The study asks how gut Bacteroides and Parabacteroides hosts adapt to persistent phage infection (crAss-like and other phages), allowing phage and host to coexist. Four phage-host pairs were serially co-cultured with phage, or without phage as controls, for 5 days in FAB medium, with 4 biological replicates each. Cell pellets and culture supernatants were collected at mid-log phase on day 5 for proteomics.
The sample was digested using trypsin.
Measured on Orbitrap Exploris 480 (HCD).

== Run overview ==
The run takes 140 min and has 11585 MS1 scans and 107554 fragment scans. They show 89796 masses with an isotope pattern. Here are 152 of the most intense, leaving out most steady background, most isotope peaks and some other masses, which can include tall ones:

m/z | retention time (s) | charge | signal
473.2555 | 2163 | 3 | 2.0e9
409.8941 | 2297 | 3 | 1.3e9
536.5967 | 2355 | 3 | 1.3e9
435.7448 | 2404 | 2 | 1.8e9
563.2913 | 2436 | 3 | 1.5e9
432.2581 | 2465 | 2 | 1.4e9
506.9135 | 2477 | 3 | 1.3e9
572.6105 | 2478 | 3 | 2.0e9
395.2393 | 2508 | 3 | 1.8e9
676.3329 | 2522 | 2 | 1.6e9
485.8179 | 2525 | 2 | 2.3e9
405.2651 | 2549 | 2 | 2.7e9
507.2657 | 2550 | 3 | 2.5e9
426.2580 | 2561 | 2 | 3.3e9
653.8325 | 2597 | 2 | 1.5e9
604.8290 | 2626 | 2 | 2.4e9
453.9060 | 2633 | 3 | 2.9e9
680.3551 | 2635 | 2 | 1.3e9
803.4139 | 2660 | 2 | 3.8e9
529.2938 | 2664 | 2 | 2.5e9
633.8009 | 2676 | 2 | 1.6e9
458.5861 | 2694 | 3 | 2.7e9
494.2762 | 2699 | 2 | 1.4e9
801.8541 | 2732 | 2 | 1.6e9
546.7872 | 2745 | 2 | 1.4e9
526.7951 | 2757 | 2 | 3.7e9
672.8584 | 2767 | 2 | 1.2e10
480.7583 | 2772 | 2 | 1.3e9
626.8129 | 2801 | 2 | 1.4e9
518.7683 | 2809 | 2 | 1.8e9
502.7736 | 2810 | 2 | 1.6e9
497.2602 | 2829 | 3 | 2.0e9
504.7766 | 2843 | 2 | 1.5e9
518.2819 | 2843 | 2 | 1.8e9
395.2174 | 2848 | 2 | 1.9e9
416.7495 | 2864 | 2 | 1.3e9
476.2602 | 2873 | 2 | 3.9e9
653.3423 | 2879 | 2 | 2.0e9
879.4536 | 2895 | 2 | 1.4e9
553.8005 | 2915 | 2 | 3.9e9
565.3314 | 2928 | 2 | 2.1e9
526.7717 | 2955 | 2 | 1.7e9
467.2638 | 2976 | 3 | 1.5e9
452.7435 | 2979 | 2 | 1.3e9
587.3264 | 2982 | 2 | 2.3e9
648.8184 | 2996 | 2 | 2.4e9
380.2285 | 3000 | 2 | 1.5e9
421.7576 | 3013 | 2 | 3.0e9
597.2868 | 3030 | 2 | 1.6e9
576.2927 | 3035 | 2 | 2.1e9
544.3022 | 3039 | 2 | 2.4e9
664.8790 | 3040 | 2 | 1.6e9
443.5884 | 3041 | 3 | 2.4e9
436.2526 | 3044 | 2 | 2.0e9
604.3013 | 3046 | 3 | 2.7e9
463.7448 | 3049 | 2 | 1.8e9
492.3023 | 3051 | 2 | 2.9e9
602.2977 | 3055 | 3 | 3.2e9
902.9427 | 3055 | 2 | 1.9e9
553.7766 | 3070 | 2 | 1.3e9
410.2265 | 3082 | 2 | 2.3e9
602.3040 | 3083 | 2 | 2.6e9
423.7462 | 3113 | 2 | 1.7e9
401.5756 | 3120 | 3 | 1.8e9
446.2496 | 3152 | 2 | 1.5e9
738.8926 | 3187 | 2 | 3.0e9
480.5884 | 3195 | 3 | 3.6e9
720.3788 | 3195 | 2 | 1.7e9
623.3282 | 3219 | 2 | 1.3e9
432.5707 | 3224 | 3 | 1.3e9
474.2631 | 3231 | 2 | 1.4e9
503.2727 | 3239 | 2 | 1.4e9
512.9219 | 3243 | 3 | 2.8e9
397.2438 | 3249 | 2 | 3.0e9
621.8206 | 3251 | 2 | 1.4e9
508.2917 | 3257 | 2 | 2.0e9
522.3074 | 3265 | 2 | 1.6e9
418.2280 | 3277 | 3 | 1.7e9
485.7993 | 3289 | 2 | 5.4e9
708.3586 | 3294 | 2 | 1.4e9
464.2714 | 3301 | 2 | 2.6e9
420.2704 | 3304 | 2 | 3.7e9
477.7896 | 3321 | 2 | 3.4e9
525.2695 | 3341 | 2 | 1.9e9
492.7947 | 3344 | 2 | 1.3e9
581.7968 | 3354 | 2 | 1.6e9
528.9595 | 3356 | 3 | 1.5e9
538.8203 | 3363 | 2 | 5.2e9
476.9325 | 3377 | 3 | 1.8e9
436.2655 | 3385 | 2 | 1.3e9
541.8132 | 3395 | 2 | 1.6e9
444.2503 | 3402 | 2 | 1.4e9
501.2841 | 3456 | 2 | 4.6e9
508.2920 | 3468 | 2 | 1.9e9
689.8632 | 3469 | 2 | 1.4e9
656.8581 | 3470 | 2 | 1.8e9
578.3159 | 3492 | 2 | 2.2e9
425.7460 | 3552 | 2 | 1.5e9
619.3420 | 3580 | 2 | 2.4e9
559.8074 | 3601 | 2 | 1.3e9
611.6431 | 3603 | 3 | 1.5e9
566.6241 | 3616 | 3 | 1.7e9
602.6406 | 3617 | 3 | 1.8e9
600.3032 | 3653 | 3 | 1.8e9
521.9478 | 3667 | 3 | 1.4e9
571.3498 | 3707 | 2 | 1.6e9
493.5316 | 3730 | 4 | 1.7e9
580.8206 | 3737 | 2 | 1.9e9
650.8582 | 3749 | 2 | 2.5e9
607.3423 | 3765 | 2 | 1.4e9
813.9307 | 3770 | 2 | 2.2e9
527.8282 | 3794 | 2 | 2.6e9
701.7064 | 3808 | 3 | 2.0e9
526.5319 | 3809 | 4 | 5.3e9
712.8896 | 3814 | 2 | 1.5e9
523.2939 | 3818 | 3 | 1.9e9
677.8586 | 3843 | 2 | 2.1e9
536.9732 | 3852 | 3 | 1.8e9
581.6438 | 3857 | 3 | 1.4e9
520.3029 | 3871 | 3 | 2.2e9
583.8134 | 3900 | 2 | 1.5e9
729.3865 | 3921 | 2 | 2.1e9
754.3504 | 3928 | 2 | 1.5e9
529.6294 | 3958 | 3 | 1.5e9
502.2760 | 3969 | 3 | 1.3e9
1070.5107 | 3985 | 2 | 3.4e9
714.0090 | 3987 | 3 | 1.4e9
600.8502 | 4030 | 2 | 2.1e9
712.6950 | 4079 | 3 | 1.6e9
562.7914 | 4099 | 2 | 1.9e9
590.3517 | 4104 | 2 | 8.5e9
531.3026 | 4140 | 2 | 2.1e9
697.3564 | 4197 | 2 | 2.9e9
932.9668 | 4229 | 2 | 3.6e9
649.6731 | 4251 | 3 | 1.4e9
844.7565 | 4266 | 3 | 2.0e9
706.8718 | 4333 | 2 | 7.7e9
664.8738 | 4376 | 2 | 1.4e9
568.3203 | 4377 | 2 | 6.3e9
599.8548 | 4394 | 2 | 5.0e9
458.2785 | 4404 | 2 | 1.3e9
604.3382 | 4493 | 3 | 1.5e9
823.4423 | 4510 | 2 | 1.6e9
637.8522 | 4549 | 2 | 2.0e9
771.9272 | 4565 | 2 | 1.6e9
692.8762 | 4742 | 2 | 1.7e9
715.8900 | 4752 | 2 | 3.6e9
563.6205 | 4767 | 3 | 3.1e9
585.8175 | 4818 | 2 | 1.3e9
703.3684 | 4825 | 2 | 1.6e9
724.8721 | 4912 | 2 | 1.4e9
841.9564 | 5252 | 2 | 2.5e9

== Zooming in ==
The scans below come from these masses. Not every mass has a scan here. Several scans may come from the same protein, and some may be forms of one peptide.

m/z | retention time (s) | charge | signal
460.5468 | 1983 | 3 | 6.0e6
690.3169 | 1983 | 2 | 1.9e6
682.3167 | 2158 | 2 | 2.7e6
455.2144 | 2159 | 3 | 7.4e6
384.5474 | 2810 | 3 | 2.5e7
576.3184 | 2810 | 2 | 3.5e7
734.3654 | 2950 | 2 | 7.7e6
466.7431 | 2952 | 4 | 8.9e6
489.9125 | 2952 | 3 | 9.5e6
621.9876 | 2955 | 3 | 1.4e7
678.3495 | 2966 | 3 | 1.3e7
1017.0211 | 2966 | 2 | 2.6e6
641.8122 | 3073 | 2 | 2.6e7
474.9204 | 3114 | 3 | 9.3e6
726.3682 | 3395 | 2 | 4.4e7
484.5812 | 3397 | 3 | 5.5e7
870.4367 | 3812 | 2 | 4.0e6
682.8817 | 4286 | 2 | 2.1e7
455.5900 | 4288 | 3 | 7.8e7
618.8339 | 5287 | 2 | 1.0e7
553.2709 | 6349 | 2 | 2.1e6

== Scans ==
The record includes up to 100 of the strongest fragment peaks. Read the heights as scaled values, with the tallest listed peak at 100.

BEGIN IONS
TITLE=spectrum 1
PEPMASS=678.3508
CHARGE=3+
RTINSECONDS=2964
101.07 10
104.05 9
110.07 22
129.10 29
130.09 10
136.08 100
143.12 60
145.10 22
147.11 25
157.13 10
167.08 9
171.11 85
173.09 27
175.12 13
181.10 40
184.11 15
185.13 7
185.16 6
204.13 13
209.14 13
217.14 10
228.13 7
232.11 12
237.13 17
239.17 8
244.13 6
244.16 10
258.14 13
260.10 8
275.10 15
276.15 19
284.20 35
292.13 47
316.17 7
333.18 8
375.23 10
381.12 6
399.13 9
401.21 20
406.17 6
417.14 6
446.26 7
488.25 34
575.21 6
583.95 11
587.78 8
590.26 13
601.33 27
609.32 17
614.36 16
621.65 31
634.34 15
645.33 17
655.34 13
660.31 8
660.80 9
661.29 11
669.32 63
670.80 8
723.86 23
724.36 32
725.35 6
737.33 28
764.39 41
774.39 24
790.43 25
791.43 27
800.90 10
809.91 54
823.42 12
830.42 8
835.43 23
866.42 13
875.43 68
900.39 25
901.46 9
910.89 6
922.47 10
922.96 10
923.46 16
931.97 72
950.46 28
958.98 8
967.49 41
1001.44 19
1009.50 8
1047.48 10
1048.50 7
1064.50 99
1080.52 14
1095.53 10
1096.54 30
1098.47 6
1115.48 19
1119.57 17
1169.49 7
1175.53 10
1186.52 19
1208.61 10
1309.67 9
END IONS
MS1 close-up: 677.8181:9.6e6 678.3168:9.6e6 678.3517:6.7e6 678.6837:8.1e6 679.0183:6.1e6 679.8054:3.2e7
Rank 1: VALMATHTKEQVDYAVEK (99%)
Interpreted peaks: {"101.07": "imm Q", "104.05": "imm M", "110.07": "imm H", "129.10": "y_1-H2O", "130.09": "y_1-NH3", "136.08": "imm Y", "143.12": "a_2", "145.10": "internal AT-CO", "147.11": "y_1", "157.13": "internal AL-CO", "171.11": "b_2", "173.09": "internal AT", "185.13": "internal AL", "228.13": "internal QV", "258.14": "y_2-H2O", "276.15": "y_2", "284.20": "b_3", "316.17": "internal ALM", "375.23": "y_3", "446.26": "y_4", "583.95": "y_15+++", "609.32": "y_5", "621.65": "y_16+++", "645.33": "y_17+++", "655.34": "y_11++", "723.86": "y_12++", "724.36": "y_12++ M+1", "774.39": "y_13++", "800.90": "y_14-H2O++", "809.91": "y_14++", "823.42": "y_7", "866.42": "y_15-H2O++", "875.43": "y_15++", "922.96": "y_16-H2O++", "923.46": "y_16-NH3++", "931.97": "y_16++", "967.49": "y_17++", "1080.52": "y_9", "1208.61": "y_10"}
Apparently also in the isolation window: QMSSMGVTTVEGK, 2+, precursor 677.82. Ions: y_2 204.13, b_2 260.10, y_3 333.18, y_6 634.34, y_8 790.43, y_11 1095.53

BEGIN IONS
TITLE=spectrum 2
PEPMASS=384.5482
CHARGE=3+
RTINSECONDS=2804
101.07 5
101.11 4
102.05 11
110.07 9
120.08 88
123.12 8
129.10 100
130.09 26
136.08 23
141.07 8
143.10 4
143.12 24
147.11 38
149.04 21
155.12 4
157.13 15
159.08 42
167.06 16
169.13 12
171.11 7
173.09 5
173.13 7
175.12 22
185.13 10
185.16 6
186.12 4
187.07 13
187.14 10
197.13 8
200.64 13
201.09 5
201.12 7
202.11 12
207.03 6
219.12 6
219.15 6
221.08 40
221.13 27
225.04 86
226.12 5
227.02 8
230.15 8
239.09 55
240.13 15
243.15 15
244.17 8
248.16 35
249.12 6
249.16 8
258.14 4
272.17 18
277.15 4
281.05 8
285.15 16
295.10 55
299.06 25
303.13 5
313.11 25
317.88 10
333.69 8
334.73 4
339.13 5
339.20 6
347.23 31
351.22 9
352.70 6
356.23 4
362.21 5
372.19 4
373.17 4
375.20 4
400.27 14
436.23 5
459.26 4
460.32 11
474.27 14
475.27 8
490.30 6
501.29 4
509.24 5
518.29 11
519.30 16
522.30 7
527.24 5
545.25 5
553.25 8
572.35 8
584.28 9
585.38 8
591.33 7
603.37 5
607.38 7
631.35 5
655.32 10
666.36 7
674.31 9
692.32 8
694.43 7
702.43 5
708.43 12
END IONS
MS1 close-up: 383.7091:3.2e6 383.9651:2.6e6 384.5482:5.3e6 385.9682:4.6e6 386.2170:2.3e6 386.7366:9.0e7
Rank 1: DAEKTFIVTK (99%)
Interpreted peaks: {"101.11": "imm K", "102.05": "imm E", "120.08": "imm F", "129.10": "y_1-H2O", "130.09": "y_1-NH3", "147.11": "y_1", "159.08": "a_2", "187.07": "b_2", "230.15": "y_2-H2O", "248.16": "y_2", "347.23": "y_3", "362.21": "internal TFI", "460.32": "y_4", "474.27": "y_8-H2O++", "490.30": "internal KTFI", "527.24": "b_5-H2O", "545.25": "b_5", "607.38": "y_5", "674.31": "b_6-H2O", "692.32": "b_6", "708.43": "y_6"}

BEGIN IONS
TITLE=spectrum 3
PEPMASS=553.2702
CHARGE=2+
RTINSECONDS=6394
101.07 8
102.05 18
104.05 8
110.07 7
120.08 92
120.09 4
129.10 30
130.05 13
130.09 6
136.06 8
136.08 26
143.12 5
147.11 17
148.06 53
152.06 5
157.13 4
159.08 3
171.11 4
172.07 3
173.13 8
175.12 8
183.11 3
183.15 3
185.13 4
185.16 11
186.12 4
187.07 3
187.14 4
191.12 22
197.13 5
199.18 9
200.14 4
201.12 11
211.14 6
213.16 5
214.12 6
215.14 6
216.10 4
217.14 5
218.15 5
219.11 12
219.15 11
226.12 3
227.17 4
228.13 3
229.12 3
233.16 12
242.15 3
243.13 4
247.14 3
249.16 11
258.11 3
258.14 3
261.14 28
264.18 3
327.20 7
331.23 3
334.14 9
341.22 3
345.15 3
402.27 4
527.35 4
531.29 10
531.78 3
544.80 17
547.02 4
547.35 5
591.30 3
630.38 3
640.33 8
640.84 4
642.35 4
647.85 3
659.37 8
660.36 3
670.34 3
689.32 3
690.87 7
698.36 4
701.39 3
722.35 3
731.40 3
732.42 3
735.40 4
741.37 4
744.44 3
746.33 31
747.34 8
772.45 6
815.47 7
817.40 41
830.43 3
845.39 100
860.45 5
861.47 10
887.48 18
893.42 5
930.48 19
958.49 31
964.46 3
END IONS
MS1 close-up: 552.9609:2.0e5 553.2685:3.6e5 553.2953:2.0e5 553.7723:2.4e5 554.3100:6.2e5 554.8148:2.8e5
Rank 1: C[Pyro-carbamidomethyl]FRELGVIE (55%) or another sequence or form (45%)
Interpreted peaks: {"102.05": "imm E", "120.08": "imm F", "130.05": "y_1-H2O", "148.06": "y_1", "243.13": "y_2-H2O", "261.14": "y_2", "345.15": "b_5++", "659.37": "y_6", "689.32": "b_5", "746.33": "b_6", "815.47": "y_7", "817.40": "a_7", "845.39": "b_7", "930.48": "a_8", "958.49": "b_8"}

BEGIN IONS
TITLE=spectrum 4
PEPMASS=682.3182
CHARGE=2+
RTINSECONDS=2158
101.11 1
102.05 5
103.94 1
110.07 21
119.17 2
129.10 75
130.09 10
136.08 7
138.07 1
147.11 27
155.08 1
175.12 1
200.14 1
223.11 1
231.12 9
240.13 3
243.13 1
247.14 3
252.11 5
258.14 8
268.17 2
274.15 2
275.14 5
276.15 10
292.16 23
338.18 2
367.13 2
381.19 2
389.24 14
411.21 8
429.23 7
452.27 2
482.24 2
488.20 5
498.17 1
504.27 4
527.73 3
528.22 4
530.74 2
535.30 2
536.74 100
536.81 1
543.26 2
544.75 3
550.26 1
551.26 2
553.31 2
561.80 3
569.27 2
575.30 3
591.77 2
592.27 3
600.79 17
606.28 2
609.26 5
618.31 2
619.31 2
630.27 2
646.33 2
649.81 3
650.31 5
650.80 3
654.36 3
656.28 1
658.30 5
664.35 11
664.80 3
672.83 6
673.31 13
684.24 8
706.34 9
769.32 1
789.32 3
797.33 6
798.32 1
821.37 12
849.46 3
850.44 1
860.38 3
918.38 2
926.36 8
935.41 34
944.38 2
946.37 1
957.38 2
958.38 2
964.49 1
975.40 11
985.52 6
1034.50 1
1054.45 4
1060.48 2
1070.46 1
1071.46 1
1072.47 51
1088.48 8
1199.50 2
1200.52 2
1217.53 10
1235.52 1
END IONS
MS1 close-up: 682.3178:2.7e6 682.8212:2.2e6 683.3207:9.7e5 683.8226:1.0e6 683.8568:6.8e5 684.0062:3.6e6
Rank 1: YKHNDMADLEK (99%)
Interpreted peaks: {"101.11": "imm K", "102.05": "imm E", "110.07": "imm H", "129.10": "y_1-H2O", "130.09": "y_1-NH3", "136.08": "imm Y", "147.11": "y_1", "243.13": "internal LE", "252.11": "internal HN", "258.14": "y_2-H2O", "274.15": "b_2-H2O", "275.14": "b_2-NH3", "276.15": "y_2", "292.16": "b_2", "367.13": "internal HND", "389.24": "y_3", "411.21": "b_3-H2O", "429.23": "b_3", "488.20": "b_8++", "498.17": "internal HNDM", "504.27": "y_4", "527.73": "y_9-H2O++", "528.22": "y_9-NH3++", "536.74": "y_9++", "543.26": "b_4", "544.75": "b_9++", "575.30": "y_5", "591.77": "y_10-H2O++", "592.27": "y_10-NH3++", "600.79": "y_10++", "609.26": "b_10++", "658.30": "b_5", "673.31": "parent-H2O++", "706.34": "y_6", "821.37": "y_7", "860.38": "b_7", "918.38": "y_8-NH3", "935.41": "y_8", "957.38": "b_8-H2O", "958.38": "b_8-NH3", "975.40": "b_8", "1054.45": "y_9-H2O", "1071.46": "b_9-NH3", "1072.47": "y_9", "1088.48": "b_9", "1199.50": "b_10-H2O", "1217.53": "b_10"}

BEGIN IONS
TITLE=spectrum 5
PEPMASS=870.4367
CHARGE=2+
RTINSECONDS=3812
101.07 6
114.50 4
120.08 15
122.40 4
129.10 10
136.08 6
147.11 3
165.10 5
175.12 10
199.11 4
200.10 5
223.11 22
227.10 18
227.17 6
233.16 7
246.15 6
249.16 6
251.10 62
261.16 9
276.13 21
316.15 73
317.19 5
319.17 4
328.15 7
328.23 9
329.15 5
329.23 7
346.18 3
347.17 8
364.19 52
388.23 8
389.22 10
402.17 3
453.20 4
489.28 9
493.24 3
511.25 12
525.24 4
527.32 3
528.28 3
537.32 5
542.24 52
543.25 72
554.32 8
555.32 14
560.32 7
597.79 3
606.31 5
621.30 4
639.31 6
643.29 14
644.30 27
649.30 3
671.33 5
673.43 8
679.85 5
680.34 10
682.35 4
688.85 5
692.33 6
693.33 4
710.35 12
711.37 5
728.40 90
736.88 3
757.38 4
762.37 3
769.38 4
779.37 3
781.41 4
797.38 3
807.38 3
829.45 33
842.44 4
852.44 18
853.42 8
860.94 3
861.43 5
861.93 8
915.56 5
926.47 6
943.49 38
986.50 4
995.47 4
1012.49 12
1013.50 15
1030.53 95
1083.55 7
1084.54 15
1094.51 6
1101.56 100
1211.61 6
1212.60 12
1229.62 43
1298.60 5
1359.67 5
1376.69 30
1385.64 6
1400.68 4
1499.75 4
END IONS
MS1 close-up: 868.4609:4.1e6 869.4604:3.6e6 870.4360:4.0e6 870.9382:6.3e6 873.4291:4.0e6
Rank 1: SYIFQASNTPAATAAAR (99%)
Interpreted peaks: {"101.07": "imm Q", "120.08": "imm F", "136.08": "imm Y", "175.12": "y_1", "199.11": "internal TP", "200.10": "internal QA", "223.11": "a_2", "233.16": "internal IF-CO", "246.15": "y_2", "251.10": "b_2", "261.16": "internal IF", "276.13": "internal FQ", "317.19": "y_3", "346.18": "b_3-H2O", "347.17": "internal FQA", "364.19": "b_3", "388.23": "y_4", "389.22": "internal IFQ", "489.28": "y_5", "493.24": "b_4-H2O", "511.25": "b_4", "560.32": "y_6", "606.31": "y_13-H2O++", "621.30": "b_5-H2O", "639.31": "b_5", "679.85": "y_14-H2O++", "680.34": "y_14-NH3++", "688.85": "y_14++", "692.33": "b_6-H2O", "693.33": "b_6-NH3", "710.35": "b_6", "728.40": "y_8", "736.88": "y_15-NH3++", "769.38": "a_7", "779.37": "b_7-H2O", "797.38": "b_7", "829.45": "y_9", "861.43": "parent-H2O++", "861.93": "parent-NH3++", "926.47": "y_10-NH3", "943.49": "y_10", "1013.50": "y_11-NH3", "1030.53": "y_11", "1083.55": "y_12-H2O", "1084.54": "y_12-NH3", "1101.56": "y_12", "1211.61": "y_13-H2O", "1212.60": "y_13-NH3", "1229.62": "y_13", "1359.67": "y_14-NH3", "1376.69": "y_14"}

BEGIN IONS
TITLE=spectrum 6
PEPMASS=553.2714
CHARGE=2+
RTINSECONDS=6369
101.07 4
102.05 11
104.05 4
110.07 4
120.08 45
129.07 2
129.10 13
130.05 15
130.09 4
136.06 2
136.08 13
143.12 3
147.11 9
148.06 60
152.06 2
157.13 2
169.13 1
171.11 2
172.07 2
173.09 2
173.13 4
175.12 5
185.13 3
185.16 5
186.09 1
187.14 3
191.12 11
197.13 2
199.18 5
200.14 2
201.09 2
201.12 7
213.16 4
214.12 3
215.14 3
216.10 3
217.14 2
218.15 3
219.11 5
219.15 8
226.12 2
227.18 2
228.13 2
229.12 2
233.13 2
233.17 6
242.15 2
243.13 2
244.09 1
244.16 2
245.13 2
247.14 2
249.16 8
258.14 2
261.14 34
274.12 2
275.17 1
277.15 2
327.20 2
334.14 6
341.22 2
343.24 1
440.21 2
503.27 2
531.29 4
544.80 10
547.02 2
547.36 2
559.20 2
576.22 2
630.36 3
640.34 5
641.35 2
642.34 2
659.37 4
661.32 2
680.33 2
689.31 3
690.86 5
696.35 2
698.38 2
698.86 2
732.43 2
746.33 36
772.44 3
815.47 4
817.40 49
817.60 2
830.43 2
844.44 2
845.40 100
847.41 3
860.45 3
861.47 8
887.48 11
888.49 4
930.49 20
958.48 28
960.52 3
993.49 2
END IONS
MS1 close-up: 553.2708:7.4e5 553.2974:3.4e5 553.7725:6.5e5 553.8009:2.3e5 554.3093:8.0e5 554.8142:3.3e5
Rank 1: C[Pyro-carbamidomethyl]FRELGVIE (70%) or another sequence or form (30%)
Interpreted peaks: {"102.05": "imm E", "120.08": "imm F", "130.05": "y_1-H2O", "143.12": "internal LG-CO", "148.06": "y_1", "171.11": "internal LG", "185.16": "internal VI-CO", "213.16": "internal VI", "243.13": "y_2-H2O", "261.14": "y_2", "559.20": "b_4-NH3", "576.22": "b_4", "641.35": "y_6-H2O", "659.37": "y_6", "689.31": "b_5", "746.33": "b_6", "815.47": "y_7", "817.40": "a_7", "845.40": "b_7", "930.49": "a_8", "958.48": "b_8"}

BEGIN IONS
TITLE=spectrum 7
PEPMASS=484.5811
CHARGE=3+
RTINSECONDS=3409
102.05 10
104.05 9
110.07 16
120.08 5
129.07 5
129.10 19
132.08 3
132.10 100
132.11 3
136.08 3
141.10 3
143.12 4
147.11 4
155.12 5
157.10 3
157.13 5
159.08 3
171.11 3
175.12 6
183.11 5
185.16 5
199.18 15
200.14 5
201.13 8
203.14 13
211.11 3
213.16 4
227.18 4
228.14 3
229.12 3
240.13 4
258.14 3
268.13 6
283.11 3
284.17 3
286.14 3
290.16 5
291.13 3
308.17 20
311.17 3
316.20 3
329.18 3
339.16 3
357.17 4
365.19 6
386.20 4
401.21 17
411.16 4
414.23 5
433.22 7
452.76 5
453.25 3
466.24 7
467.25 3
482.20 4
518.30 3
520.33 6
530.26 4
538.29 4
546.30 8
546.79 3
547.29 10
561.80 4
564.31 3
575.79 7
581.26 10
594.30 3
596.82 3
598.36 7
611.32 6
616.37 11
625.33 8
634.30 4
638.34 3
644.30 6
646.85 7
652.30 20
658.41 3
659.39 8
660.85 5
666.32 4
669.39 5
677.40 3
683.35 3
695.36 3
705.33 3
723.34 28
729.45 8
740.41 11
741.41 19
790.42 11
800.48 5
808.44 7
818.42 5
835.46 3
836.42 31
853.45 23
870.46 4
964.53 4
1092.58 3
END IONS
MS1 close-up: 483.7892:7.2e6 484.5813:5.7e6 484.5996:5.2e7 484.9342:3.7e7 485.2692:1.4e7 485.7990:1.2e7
Rank 1: EALHIIMNEPER (99%)
Interpreted peaks: {"102.05": "a_1", "104.05": "imm M", "110.07": "imm H", "175.12": "y_1", "401.21": "y_3", "433.22": "b_4-H2O", "530.26": "y_4", "546.30": "b_5-H2O", "564.31": "b_5", "644.30": "y_5", "659.39": "b_6-H2O", "677.40": "b_6", "790.42": "b_7-H2O", "808.44": "b_7"}

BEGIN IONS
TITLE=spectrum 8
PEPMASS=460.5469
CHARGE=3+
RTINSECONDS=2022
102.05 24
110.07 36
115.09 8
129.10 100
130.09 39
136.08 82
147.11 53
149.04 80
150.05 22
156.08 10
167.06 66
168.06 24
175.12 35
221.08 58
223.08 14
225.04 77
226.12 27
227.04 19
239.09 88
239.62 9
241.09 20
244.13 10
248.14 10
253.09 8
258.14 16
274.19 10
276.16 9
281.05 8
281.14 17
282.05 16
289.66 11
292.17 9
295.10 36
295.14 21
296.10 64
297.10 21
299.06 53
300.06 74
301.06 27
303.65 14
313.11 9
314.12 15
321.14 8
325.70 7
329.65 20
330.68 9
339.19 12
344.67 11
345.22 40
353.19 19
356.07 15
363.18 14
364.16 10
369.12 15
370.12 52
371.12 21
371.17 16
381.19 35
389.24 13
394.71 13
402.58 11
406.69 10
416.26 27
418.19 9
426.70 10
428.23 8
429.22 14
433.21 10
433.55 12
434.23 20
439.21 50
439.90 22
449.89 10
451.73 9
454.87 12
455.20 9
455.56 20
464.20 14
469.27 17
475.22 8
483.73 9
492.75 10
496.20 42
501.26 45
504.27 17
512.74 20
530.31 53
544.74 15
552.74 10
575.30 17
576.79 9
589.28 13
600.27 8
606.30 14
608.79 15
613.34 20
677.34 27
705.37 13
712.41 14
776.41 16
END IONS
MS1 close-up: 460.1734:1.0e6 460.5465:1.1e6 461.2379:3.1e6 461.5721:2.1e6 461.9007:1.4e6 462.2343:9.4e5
Compared with scan 4, the neutral mass is about 16.00 Da heavier. Recurring here: scan 4's b_2, b_3, y_1, y_2, y_3, y_4 and y_5. Shifted by that mass, divided by the ion's charge: scan 4's b_8++ to 496.20, b_9++ to 552.74, y_9++ to 544.74, y_10++ to 608.79.
Rank 1: YKHNDM[Oxidation]ADLEK (99%)
Interpreted peaks: {"102.05": "imm E", "110.07": "imm H", "129.10": "y_1-H2O", "130.09": "y_1-NH3", "136.08": "imm Y", "147.11": "y_1", "258.14": "y_2-H2O", "276.16": "y_2", "292.17": "b_2", "321.14": "b_5-NH3++", "329.65": "b_5++", "389.24": "y_3", "429.22": "b_3", "439.21": "parent-CH4SO+++", "454.87": "parent-NH3+++", "496.20": "b_8++", "504.27": "y_4", "512.74": "y_9-CH4SO++", "544.74": "y_9++", "552.74": "b_9++", "575.30": "y_5", "576.79": "y_10-CH4SO++", "600.27": "y_10-NH3++", "608.79": "y_10++"}
Apparently also in the isolation window: KDHPQVM[Oxidation]NAAVR, 3+, precursor 461.24. Ions: y_1 175.12, b_2 244.13, y_2 274.19, y_3 345.22, b_3 381.19, y_4 416.26, y_5 530.31, b_5 606.30, y_6 677.34, b_6 705.37, y_7 776.41

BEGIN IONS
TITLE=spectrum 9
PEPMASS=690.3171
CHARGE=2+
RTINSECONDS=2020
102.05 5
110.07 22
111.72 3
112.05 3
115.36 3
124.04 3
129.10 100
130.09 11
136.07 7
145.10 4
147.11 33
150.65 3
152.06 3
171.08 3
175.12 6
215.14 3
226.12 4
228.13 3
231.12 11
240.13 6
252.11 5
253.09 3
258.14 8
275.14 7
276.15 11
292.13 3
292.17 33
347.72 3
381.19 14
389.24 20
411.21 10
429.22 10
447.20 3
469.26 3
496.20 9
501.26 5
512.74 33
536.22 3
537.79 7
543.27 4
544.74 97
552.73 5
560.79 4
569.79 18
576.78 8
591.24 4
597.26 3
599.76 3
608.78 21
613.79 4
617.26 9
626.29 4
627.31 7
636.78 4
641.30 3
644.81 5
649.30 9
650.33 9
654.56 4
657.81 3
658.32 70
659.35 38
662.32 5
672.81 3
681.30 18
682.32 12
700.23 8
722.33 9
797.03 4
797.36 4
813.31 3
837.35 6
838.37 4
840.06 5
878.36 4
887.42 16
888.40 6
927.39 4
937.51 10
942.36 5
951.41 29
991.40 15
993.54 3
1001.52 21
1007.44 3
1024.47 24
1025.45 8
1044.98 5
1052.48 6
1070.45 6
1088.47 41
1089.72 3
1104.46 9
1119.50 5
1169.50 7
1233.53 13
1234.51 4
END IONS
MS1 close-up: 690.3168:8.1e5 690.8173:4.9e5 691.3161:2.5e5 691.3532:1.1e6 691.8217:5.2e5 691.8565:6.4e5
Same neutral mass as scan 8, in a different charge state and at about the same time. Recurring here: that scan's b_2, b_3, b_8++, y_1, y_2, y_3, y_9++ and y_10++.
Rank 1: YKHNDM[Oxidation]ADLEK (99%)
Interpreted peaks: {"102.05": "imm E", "110.07": "imm H", "129.10": "y_1-H2O", "130.09": "y_1-NH3", "136.07": "imm Y", "147.11": "y_1", "252.11": "internal HN", "258.14": "y_2-H2O", "275.14": "b_2-NH3", "276.15": "y_2", "292.17": "b_2", "389.24": "y_3", "411.21": "b_3-H2O", "429.22": "b_3", "496.20": "b_8++", "512.74": "y_9-CH4SO++", "536.22": "y_9-NH3++", "543.27": "b_4", "544.74": "y_9++", "576.78": "y_10-CH4SO++", "608.78": "y_10++", "617.26": "b_10++", "658.32": "parent-CH4SO++", "681.30": "parent-H2O++", "722.33": "y_6", "927.39": "b_8-CH4SO", "951.41": "y_8", "991.40": "b_8", "1024.47": "y_9-CH4SO", "1070.45": "y_9-H2O", "1088.47": "y_9", "1104.46": "b_9", "1233.53": "b_10"}

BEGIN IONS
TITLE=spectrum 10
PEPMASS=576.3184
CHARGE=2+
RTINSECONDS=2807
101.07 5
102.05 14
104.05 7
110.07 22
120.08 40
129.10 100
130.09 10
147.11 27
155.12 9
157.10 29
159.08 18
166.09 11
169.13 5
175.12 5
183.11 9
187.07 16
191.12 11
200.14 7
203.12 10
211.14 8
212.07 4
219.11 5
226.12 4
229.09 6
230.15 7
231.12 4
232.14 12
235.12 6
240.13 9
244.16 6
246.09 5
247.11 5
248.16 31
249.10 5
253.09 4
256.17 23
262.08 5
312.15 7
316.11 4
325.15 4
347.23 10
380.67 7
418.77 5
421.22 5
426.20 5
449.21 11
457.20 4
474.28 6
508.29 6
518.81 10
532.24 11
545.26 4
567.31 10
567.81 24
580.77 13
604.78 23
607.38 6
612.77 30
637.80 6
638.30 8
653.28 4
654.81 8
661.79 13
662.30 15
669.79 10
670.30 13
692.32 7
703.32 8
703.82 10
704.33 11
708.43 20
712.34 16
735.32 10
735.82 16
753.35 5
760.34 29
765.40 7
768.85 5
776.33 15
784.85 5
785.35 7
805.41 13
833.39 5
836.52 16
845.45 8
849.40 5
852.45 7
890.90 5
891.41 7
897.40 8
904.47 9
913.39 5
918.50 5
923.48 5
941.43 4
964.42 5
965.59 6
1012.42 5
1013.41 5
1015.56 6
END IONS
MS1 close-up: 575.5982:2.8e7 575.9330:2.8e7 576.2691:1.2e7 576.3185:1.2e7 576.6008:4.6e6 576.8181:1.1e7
The same neutral mass as scan 2, in a different charge state and at about the same time. Shared peaks include scan 2's b_2, b_5, b_6, y_1, y_2, y_3, y_5 and y_6.
Rank 1: DAEKTFIVTK (99%)
Interpreted peaks: {"102.05": "imm E", "120.08": "imm F", "129.10": "y_1-H2O", "130.09": "y_1-NH3", "147.11": "y_1", "159.08": "a_2", "187.07": "b_2", "230.15": "y_2-H2O", "248.16": "y_2", "316.11": "b_3", "347.23": "y_3", "418.77": "y_7++", "426.20": "b_4-H2O", "474.28": "y_8-H2O++", "518.81": "y_9++", "545.26": "b_5", "567.31": "parent-H2O++", "567.81": "parent-NH3++", "607.38": "y_5", "692.32": "b_6", "708.43": "y_6", "805.41": "b_7", "836.52": "y_7", "904.47": "b_8"}
Apparently also in the isolation window: GVVM[Oxidation]NPVDHPMGGGEGR, 3+, precursor 575.60. Ions: b_2 157.10, y_1 175.12, y_2 232.14, b_3 256.17, y_6 532.24, y_8 760.34, y_9 897.40, y_10 1012.42

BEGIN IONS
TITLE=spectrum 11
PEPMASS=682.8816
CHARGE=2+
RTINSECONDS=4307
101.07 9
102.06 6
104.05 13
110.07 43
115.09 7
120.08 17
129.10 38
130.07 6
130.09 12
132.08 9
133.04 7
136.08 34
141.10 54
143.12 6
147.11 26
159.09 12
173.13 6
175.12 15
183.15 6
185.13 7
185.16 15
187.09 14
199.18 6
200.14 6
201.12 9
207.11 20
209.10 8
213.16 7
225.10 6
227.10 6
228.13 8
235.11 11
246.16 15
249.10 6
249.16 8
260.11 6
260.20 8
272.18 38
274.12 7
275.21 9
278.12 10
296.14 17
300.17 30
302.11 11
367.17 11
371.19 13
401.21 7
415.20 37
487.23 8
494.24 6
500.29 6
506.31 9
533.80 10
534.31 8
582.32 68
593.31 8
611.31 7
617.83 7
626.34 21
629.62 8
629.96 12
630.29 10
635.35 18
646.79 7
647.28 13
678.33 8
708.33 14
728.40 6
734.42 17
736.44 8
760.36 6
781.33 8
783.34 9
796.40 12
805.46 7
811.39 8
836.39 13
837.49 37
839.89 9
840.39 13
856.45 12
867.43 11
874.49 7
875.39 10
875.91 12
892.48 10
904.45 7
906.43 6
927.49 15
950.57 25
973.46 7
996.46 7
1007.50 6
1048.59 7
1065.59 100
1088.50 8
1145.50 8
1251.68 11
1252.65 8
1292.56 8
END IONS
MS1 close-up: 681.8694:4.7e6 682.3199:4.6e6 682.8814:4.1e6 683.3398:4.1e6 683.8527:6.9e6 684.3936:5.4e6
Rank 1: LWDITNYALKK (99%)
Interpreted peaks: {"129.10": "y_1-H2O", "130.09": "y_1-NH3", "136.08": "imm Y", "147.11": "y_1", "159.09": "imm W", "272.18": "a_2", "275.21": "y_2", "300.17": "b_2", "415.20": "b_3", "617.83": "y_10-NH3++", "626.34": "y_10++", "736.44": "y_6", "837.49": "y_7", "906.43": "b_7", "950.57": "y_8", "1065.59": "y_9", "1251.68": "y_10"}
Apparently also in the isolation window: AASSHTGAIASSDSAVEALFR, 3+, precursor 683.34. Ions: y_1 175.12, y_4 506.31, y_5 635.35, y_6 734.42, b_9 796.40, b_10 867.43, y_8 892.48

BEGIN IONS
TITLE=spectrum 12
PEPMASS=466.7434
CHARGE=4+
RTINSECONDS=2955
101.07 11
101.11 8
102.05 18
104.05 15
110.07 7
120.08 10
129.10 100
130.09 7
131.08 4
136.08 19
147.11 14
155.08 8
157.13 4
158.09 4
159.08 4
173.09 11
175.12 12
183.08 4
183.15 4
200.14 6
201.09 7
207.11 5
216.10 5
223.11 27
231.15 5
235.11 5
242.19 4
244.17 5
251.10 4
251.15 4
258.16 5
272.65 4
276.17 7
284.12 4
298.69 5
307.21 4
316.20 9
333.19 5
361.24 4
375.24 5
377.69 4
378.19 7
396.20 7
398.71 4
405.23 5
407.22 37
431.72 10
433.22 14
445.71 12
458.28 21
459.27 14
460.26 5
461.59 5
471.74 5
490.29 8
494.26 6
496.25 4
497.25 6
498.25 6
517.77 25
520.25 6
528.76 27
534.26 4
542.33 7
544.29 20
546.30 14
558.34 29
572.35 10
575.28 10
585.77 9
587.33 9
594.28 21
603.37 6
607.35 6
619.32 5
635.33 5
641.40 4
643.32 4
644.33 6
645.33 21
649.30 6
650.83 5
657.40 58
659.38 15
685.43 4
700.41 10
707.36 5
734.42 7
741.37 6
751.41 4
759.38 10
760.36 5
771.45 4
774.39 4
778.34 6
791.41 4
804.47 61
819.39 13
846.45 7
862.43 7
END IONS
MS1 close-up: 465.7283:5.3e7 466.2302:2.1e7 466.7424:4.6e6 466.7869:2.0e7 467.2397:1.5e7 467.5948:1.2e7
Rank 1: EALHIIMNEPERQQR (99%)
Interpreted peaks: {"101.07": "imm Q", "102.05": "a_1", "104.05": "imm M", "110.07": "imm H", "158.09": "y_1-NH3", "173.09": "a_2", "175.12": "y_1", "183.08": "b_2-H2O", "201.09": "b_2", "398.71": "y_6-NH3++", "407.22": "y_6++", "433.22": "b_4-H2O", "471.74": "y_7++", "520.25": "y_8-NH3++", "528.76": "y_8++", "546.30": "b_5-H2O", "585.77": "y_9-NH3++", "594.28": "y_9++", "650.83": "y_10++", "659.38": "b_6-H2O", "707.36": "y_11++"}
Apparently also in the isolation window: KFVVNIGR, 2+, precursor 466.79. Ions: b_2 276.17, b_3 375.24, y_4 459.27, y_5 558.34, y_6 657.40, y_7 804.47

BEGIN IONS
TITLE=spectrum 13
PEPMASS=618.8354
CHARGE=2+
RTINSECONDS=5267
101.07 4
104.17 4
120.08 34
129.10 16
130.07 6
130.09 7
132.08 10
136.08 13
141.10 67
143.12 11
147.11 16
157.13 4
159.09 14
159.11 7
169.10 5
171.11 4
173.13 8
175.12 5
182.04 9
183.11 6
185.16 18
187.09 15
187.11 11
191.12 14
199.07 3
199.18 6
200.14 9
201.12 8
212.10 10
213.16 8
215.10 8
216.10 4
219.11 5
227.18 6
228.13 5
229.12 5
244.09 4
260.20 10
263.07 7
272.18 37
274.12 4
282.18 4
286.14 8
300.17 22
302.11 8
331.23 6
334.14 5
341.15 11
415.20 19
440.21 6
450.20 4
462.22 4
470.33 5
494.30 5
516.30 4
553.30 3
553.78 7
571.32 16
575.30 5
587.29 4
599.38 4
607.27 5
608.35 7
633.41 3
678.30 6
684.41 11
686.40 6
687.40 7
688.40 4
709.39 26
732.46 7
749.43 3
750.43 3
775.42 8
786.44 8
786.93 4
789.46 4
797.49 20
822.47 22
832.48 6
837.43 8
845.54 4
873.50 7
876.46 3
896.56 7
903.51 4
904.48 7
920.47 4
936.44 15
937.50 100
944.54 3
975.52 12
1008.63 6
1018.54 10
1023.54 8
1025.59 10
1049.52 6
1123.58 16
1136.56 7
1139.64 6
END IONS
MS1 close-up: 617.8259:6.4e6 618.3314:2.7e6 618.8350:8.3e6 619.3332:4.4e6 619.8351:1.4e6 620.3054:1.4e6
Against scan 11, the neutral mass is about 128.09 Da lighter. Recurring here: scan 11's b_2, b_3 and y_1. Moved by the same mass: that scan's y_7 to 709.39 (y_6 here), y_8 to 822.47 (y_7 here), y_9 to 937.50 (y_8 here), y_10 to 1123.58 (y_9 here).
Rank 1: LWDITNYALK (99%)
Interpreted peaks: {"129.10": "y_1-H2O", "130.09": "y_1-NH3", "136.08": "imm Y", "147.11": "y_1", "159.09": "imm W", "260.20": "y_2", "272.18": "a_2", "300.17": "b_2", "331.23": "y_3", "415.20": "b_3", "450.20": "internal TNYA", "494.30": "y_4", "553.78": "y_9-NH3++", "709.39": "y_6", "822.47": "y_7", "920.47": "y_8-NH3", "937.50": "y_8", "1123.58": "y_9"}

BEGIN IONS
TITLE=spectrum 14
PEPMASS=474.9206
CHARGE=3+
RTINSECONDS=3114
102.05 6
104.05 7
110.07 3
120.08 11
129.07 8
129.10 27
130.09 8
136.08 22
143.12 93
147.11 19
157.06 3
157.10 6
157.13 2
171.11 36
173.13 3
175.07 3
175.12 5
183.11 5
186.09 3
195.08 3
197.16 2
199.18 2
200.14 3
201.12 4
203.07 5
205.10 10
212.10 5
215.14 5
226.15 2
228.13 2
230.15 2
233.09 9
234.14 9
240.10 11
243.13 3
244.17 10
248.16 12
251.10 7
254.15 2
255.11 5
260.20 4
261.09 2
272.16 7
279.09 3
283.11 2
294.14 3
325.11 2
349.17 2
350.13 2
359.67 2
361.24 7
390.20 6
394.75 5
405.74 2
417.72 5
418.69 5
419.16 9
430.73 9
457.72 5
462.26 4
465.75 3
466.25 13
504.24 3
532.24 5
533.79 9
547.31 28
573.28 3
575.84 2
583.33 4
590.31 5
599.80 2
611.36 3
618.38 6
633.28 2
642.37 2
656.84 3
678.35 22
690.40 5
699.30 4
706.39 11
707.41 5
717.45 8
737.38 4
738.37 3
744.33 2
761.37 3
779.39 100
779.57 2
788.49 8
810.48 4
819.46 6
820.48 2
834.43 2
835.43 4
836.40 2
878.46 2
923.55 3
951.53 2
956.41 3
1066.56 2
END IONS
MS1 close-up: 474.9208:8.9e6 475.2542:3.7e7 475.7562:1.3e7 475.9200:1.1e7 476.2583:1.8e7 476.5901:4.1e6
Rank 1: EQVDYAVEKLTK (99%)
Interpreted peaks: {"102.05": "a_1", "129.10": "y_1-H2O", "130.09": "y_1-NH3", "136.08": "imm Y", "147.11": "y_1", "230.15": "y_2-H2O", "240.10": "b_2-H2O", "248.16": "y_2", "361.24": "y_3", "394.75": "y_7++", "533.79": "y_9++", "583.33": "y_10++", "618.38": "y_5", "717.45": "y_6", "788.49": "y_7"}
Apparently also in the isolation window: NPFQLDSK, 2+, precursor 474.74. Ions: b_2 212.10, y_2 234.14, y_3 349.17, y_4 462.26, y_5 590.31, y_6 737.38

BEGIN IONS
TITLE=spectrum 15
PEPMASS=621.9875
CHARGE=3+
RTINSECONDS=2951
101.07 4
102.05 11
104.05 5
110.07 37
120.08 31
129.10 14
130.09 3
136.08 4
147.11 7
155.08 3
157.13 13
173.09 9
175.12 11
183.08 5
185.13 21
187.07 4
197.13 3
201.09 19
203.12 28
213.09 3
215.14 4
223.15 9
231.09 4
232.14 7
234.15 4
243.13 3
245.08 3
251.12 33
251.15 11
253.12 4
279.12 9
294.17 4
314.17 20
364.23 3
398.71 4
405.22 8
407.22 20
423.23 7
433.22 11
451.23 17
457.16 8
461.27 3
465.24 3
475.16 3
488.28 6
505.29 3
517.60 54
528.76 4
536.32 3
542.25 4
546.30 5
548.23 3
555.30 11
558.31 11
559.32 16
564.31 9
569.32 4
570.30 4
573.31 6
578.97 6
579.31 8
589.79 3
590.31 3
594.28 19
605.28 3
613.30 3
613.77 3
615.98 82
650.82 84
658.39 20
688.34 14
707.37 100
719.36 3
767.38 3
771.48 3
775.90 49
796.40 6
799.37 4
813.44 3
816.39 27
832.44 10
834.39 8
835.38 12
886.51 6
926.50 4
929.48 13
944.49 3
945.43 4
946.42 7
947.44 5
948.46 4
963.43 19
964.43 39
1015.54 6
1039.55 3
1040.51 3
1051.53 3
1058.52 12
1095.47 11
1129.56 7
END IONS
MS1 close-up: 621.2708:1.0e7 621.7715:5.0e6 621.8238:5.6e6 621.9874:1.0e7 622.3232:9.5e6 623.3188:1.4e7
Same neutral mass as scan 12, at another charge and at about the same time. The peaks in common include scan 12's b_2, y_1, y_6++, y_8++, y_9++, y_10++ and y_11++.
Rank 1: EALHIIMNEPERQQR (99%)
Interpreted peaks: {"101.07": "imm Q", "102.05": "a_1", "104.05": "imm M", "110.07": "imm H", "157.13": "internal AL-CO", "173.09": "a_2", "175.12": "y_1", "183.08": "b_2-H2O", "185.13": "internal AL", "201.09": "b_2", "223.15": "internal LH-CO", "251.15": "internal LH", "294.17": "y_4++", "314.17": "b_3", "364.23": "internal LHI", "398.71": "y_6-NH3++", "407.22": "y_6++", "423.23": "a_4", "433.22": "b_4-H2O", "451.23": "b_4", "517.60": "y_12+++", "528.76": "y_8++", "536.32": "a_5", "546.30": "b_5-H2O", "555.30": "y_13+++", "564.31": "b_5", "569.32": "y_4-H2O", "578.97": "y_14+++", "579.31": "y_14+++ M+1", "594.28": "y_9++", "615.98": "parent-H2O+++", "650.82": "y_10++", "707.37": "y_11++", "767.38": "y_12-NH3++", "775.90": "y_12++", "796.40": "y_6-NH3", "832.44": "y_13++", "1051.53": "b_9"}
Apparently also in the isolation window: FMEDEENLSK, 2+, precursor 621.27. Ions: y_1 147.11, y_2 234.15, b_2 279.12, y_4 461.27, y_5 590.31, y_6 719.36, y_7 834.39, y_8 963.43

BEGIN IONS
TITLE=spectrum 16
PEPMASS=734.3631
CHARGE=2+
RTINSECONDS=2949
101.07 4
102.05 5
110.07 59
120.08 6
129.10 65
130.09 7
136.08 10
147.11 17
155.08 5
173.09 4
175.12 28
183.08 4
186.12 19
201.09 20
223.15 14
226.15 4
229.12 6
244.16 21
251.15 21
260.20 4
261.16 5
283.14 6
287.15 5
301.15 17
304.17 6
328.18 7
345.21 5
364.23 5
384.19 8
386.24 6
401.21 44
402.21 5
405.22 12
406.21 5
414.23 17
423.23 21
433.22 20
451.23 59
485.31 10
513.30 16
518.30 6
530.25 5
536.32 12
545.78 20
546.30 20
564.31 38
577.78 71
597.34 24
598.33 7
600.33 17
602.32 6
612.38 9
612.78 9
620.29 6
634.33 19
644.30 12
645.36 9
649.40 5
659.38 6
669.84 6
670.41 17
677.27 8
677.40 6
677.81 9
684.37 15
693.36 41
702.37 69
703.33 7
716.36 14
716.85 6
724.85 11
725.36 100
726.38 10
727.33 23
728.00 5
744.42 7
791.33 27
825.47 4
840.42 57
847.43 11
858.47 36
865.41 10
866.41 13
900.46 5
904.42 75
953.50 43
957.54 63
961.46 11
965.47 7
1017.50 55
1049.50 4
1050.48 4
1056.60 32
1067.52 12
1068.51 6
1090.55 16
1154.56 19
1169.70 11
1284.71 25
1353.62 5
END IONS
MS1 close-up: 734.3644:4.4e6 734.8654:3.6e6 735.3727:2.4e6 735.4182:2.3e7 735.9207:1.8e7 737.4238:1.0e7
Relative to scan 7, the neutral mass is about 15.99 Da heavier. The peaks in common include that scan's b_5, b_6, y_1, y_3, y_4 and y_5.
Rank 1: EALHIIM[Oxidation]NEPER (99%)
Interpreted peaks: {"102.05": "a_1", "110.07": "imm H", "173.09": "a_2", "175.12": "y_1", "183.08": "b_2-H2O", "201.09": "b_2", "223.15": "internal LH-CO", "251.15": "internal LH", "364.23": "internal LHI", "384.19": "y_3-NH3", "401.21": "y_3", "423.23": "a_4", "433.22": "b_4-H2O", "451.23": "b_4", "530.25": "y_4", "536.32": "a_5", "545.78": "y_9-CH4SO++", "564.31": "b_5", "577.78": "y_9++", "634.33": "y_10++", "644.30": "y_5", "649.40": "a_6", "677.40": "b_6", "702.37": "parent-CH4SO++", "725.36": "parent-H2O++", "727.33": "y_6-CH4SO", "791.33": "y_6", "840.42": "y_7-CH4SO", "904.42": "y_7", "953.50": "y_8-CH4SO", "1017.50": "y_8", "1049.50": "b_9-H2O", "1050.48": "b_9-NH3", "1067.52": "b_9", "1154.56": "y_9"}

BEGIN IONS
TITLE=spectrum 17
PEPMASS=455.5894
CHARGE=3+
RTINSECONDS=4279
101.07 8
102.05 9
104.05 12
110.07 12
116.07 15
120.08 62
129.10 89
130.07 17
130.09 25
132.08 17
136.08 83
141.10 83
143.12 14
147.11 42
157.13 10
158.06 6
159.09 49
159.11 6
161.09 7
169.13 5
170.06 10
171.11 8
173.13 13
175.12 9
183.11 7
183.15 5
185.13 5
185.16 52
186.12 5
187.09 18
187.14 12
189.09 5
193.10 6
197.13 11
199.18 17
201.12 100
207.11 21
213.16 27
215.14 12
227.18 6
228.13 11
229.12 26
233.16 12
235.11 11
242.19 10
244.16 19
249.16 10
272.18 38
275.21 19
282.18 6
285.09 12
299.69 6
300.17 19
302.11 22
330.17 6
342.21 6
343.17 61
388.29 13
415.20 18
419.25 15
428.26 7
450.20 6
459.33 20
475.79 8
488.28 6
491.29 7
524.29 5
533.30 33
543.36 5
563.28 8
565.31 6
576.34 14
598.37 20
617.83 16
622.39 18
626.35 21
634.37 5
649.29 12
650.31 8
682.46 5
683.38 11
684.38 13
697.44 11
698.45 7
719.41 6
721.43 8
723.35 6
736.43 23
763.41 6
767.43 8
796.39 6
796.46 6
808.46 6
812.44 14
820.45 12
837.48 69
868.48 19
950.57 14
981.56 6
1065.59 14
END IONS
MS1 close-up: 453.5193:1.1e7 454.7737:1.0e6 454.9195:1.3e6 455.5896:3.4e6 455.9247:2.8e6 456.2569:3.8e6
The same neutral mass as scan 11, at another charge and at about the same time. Shared peaks include that scan's b_2, b_3, y_1, y_2, y_6, y_7, y_8 and y_9.
Rank 1: LWDITNYALKK (99%)
Interpreted peaks: {"129.10": "y_1-H2O", "130.09": "y_1-NH3", "136.08": "imm Y", "147.11": "y_1", "159.09": "imm W", "272.18": "a_2", "275.21": "y_2", "300.17": "b_2", "330.17": "internal DIT", "388.29": "y_3", "415.20": "b_3", "419.25": "y_7++", "450.20": "internal TNYA", "459.33": "y_4", "475.79": "y_8++", "524.29": "y_9-H2O++", "533.30": "y_9++", "617.83": "y_10-NH3++", "622.39": "y_5", "719.41": "y_6-NH3", "736.43": "y_6", "820.45": "y_7-NH3", "837.48": "y_7", "950.57": "y_8", "1065.59": "y_9"}

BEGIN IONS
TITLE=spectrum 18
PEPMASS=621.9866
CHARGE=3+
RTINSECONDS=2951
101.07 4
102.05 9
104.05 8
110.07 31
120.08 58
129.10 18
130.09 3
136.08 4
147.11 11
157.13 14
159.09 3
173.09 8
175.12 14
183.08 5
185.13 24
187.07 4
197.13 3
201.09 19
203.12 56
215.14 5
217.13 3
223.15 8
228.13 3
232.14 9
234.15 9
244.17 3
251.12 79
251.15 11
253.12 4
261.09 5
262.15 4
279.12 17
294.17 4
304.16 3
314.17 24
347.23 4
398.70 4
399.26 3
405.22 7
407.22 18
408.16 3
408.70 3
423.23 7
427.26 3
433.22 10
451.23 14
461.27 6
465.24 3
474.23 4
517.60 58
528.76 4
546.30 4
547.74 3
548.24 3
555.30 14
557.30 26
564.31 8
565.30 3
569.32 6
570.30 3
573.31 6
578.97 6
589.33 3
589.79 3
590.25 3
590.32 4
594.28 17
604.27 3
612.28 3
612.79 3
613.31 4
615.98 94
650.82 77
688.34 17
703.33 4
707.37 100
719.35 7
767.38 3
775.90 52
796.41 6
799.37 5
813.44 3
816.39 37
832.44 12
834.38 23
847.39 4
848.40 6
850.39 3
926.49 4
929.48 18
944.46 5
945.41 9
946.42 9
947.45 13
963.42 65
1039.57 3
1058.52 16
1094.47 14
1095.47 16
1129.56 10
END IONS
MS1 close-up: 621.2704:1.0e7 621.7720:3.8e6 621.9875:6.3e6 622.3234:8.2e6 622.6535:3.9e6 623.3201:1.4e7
The same precursor as scan 15 and at about the same time. Shared peaks include scan 15's y_9++, y_10++, y_11++, y_12++, y_12+++, y_13++, y_13+++ and y_14+++.
Rank 1: EALHIIMNEPERQQR (99%)
Interpreted peaks: {"101.07": "imm Q", "102.05": "a_1", "104.05": "imm M", "110.07": "imm H", "173.09": "a_2", "175.12": "y_1", "183.08": "b_2-H2O", "201.09": "b_2", "294.17": "y_4++", "314.17": "b_3", "398.70": "y_6-NH3++", "407.22": "y_6++", "423.23": "a_4", "433.22": "b_4-H2O", "451.23": "b_4", "517.60": "y_12+++", "528.76": "y_8++", "546.30": "b_5-H2O", "555.30": "y_13+++", "564.31": "b_5", "569.32": "y_4-H2O", "578.97": "y_14+++", "594.28": "y_9++", "615.98": "parent-H2O+++", "650.82": "y_10++", "707.37": "y_11++", "767.38": "y_12-NH3++", "775.90": "y_12++", "796.41": "y_6-NH3", "832.44": "y_13++"}
Apparently also in the isolation window: FMEDEENLSK, 2+, precursor 621.27. Ions: y_1 147.11, y_2 234.15, b_2 279.12, y_3 347.23, b_3 408.16, y_4 461.27, y_5 590.32, y_6 719.35, y_7 834.38, y_8 963.42, y_9 1094.47

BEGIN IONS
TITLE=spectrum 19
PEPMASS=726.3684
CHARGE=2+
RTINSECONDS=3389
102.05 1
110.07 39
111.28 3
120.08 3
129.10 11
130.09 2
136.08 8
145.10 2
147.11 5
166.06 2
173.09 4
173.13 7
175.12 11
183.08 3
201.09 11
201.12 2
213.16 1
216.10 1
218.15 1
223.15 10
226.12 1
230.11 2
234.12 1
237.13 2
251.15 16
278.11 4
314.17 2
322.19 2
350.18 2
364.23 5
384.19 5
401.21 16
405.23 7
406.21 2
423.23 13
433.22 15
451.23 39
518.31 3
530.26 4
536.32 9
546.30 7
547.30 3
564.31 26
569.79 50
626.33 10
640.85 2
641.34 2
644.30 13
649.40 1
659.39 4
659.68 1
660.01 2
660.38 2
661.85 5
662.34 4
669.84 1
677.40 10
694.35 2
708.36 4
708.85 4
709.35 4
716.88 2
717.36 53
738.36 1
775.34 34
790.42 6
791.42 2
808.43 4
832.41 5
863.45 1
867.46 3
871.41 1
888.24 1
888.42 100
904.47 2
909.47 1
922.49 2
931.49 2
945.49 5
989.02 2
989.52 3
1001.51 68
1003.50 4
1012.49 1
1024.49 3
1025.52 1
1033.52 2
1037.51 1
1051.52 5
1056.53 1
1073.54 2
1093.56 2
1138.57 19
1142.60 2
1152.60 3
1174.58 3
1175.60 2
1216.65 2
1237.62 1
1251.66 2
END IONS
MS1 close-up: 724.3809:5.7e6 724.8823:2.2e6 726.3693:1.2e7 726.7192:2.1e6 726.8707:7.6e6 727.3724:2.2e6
The same neutral mass as scan 7, in a different charge state and at about the same time. Recurring here: that scan's b_5, b_6, b_7, y_1, y_3, y_4 and y_5.
Rank 1: EALHIIMNEPER (99%)
Interpreted peaks: {"102.05": "a_1", "110.07": "imm H", "173.09": "a_2", "175.12": "y_1", "183.08": "b_2-H2O", "201.09": "b_2", "223.15": "internal LH-CO", "251.15": "internal LH", "314.17": "b_3", "322.19": "internal ALH", "364.23": "internal LHI", "384.19": "y_3-NH3", "401.21": "y_3", "423.23": "a_4", "433.22": "b_4-H2O", "451.23": "b_4", "530.26": "y_4", "536.32": "a_5", "546.30": "b_5-H2O", "564.31": "b_5", "569.79": "y_9++", "626.33": "y_10++", "644.30": "y_5", "649.40": "a_6", "659.39": "b_6-H2O", "661.85": "y_11++", "677.40": "b_6", "717.36": "parent-H2O++", "775.34": "y_6", "790.42": "b_7-H2O", "808.43": "b_7", "888.42": "y_7", "904.47": "b_8-H2O", "1001.51": "y_8", "1033.52": "b_9-H2O", "1051.52": "b_9", "1138.57": "y_9", "1251.66": "y_10"}

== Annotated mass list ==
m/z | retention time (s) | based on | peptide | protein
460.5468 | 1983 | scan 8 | YKHNDM[Oxidation]ADLEK | Aminotransferase class I/II-fold pyridoxal phosphate-dependent enzyme (A0A139KR80)
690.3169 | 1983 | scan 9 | YKHNDM[Oxidation]ADLEK | Aminotransferase class I/II-fold pyridoxal phosphate-dependent enzyme (A0A139KR80)
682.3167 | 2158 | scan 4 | YKHNDMADLEK | Aminotransferase class I/II-fold pyridoxal phosphate-dependent enzyme (A0A139KR80)
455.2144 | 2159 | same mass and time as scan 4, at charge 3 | YKHNDMADLEK | Aminotransferase class I/II-fold pyridoxal phosphate-dependent enzyme (A0A139KR80)
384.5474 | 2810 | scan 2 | DAEKTFIVTK | Aminotransferase class I/II-fold pyridoxal phosphate-dependent enzyme (A0A139KR80)
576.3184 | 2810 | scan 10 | DAEKTFIVTK | Aminotransferase class I/II-fold pyridoxal phosphate-dependent enzyme (A0A139KR80)
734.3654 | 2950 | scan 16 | EALHIIM[Oxidation]NEPER | Aminotransferase class I/II-fold pyridoxal phosphate-dependent enzyme (A0A139KR80)
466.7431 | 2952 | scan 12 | EALHIIMNEPERQQR | Aminotransferase class I/II-fold pyridoxal phosphate-dependent enzyme (A0A139KR80)
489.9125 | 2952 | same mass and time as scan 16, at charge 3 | EALHIIM[Oxidation]NEPER | Aminotransferase class I/II-fold pyridoxal phosphate-dependent enzyme (A0A139KR80)
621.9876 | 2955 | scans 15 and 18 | EALHIIMNEPERQQR | Aminotransferase class I/II-fold pyridoxal phosphate-dependent enzyme (A0A139KR80)
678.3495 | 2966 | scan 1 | VALMATHTKEQVDYAVEK | Aminotransferase class I/II-fold pyridoxal phosphate-dependent enzyme (A0A139KR80)
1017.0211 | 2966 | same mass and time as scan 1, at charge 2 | VALMATHTKEQVDYAVEK | Aminotransferase class I/II-fold pyridoxal phosphate-dependent enzyme (A0A139KR80)
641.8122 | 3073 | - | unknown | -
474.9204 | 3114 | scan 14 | EQVDYAVEKLTK | Aminotransferase class I/II-fold pyridoxal phosphate-dependent enzyme (A0A139KR80)
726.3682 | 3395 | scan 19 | EALHIIMNEPER | Aminotransferase class I/II-fold pyridoxal phosphate-dependent enzyme (A0A139KR80)
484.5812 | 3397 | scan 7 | EALHIIMNEPER | Aminotransferase class I/II-fold pyridoxal phosphate-dependent enzyme (A0A139KR80)
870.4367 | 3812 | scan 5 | SYIFQASNTPAATAAAR | Aminotransferase class I/II-fold pyridoxal phosphate-dependent enzyme (A0A139KR80)
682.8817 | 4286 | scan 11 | LWDITNYALKK | Aminotransferase class I/II-fold pyridoxal phosphate-dependent enzyme (A0A139KR80)
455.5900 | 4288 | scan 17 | LWDITNYALKK | Aminotransferase class I/II-fold pyridoxal phosphate-dependent enzyme (A0A139KR80)
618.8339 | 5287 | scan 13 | LWDITNYALK | Aminotransferase class I/II-fold pyridoxal phosphate-dependent enzyme (A0A139KR80)
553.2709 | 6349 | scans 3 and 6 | C[Pyro-carbamidomethyl]FRELGVIE (uncertain) | Aminotransferase class I/II-fold pyridoxal phosphate-dependent enzyme (A0A139KR80), if the peptide is right

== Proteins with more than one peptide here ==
- Scans 1, 2, 4, 5, 7, 8, 9, 10, 11, 12, 13, 14, 15, 16, 17, 18 and 19: 9 peptides of Aminotransferase class I/II-fold pyridoxal phosphate-dependent enzyme (DW712_12565, A0A139KR80, Bacteroides intestinalis). These scans cover residues 153-163, 267-309, 331-340 and 366-386 of its 395 residues. Scans 3 and 6 may belong here too.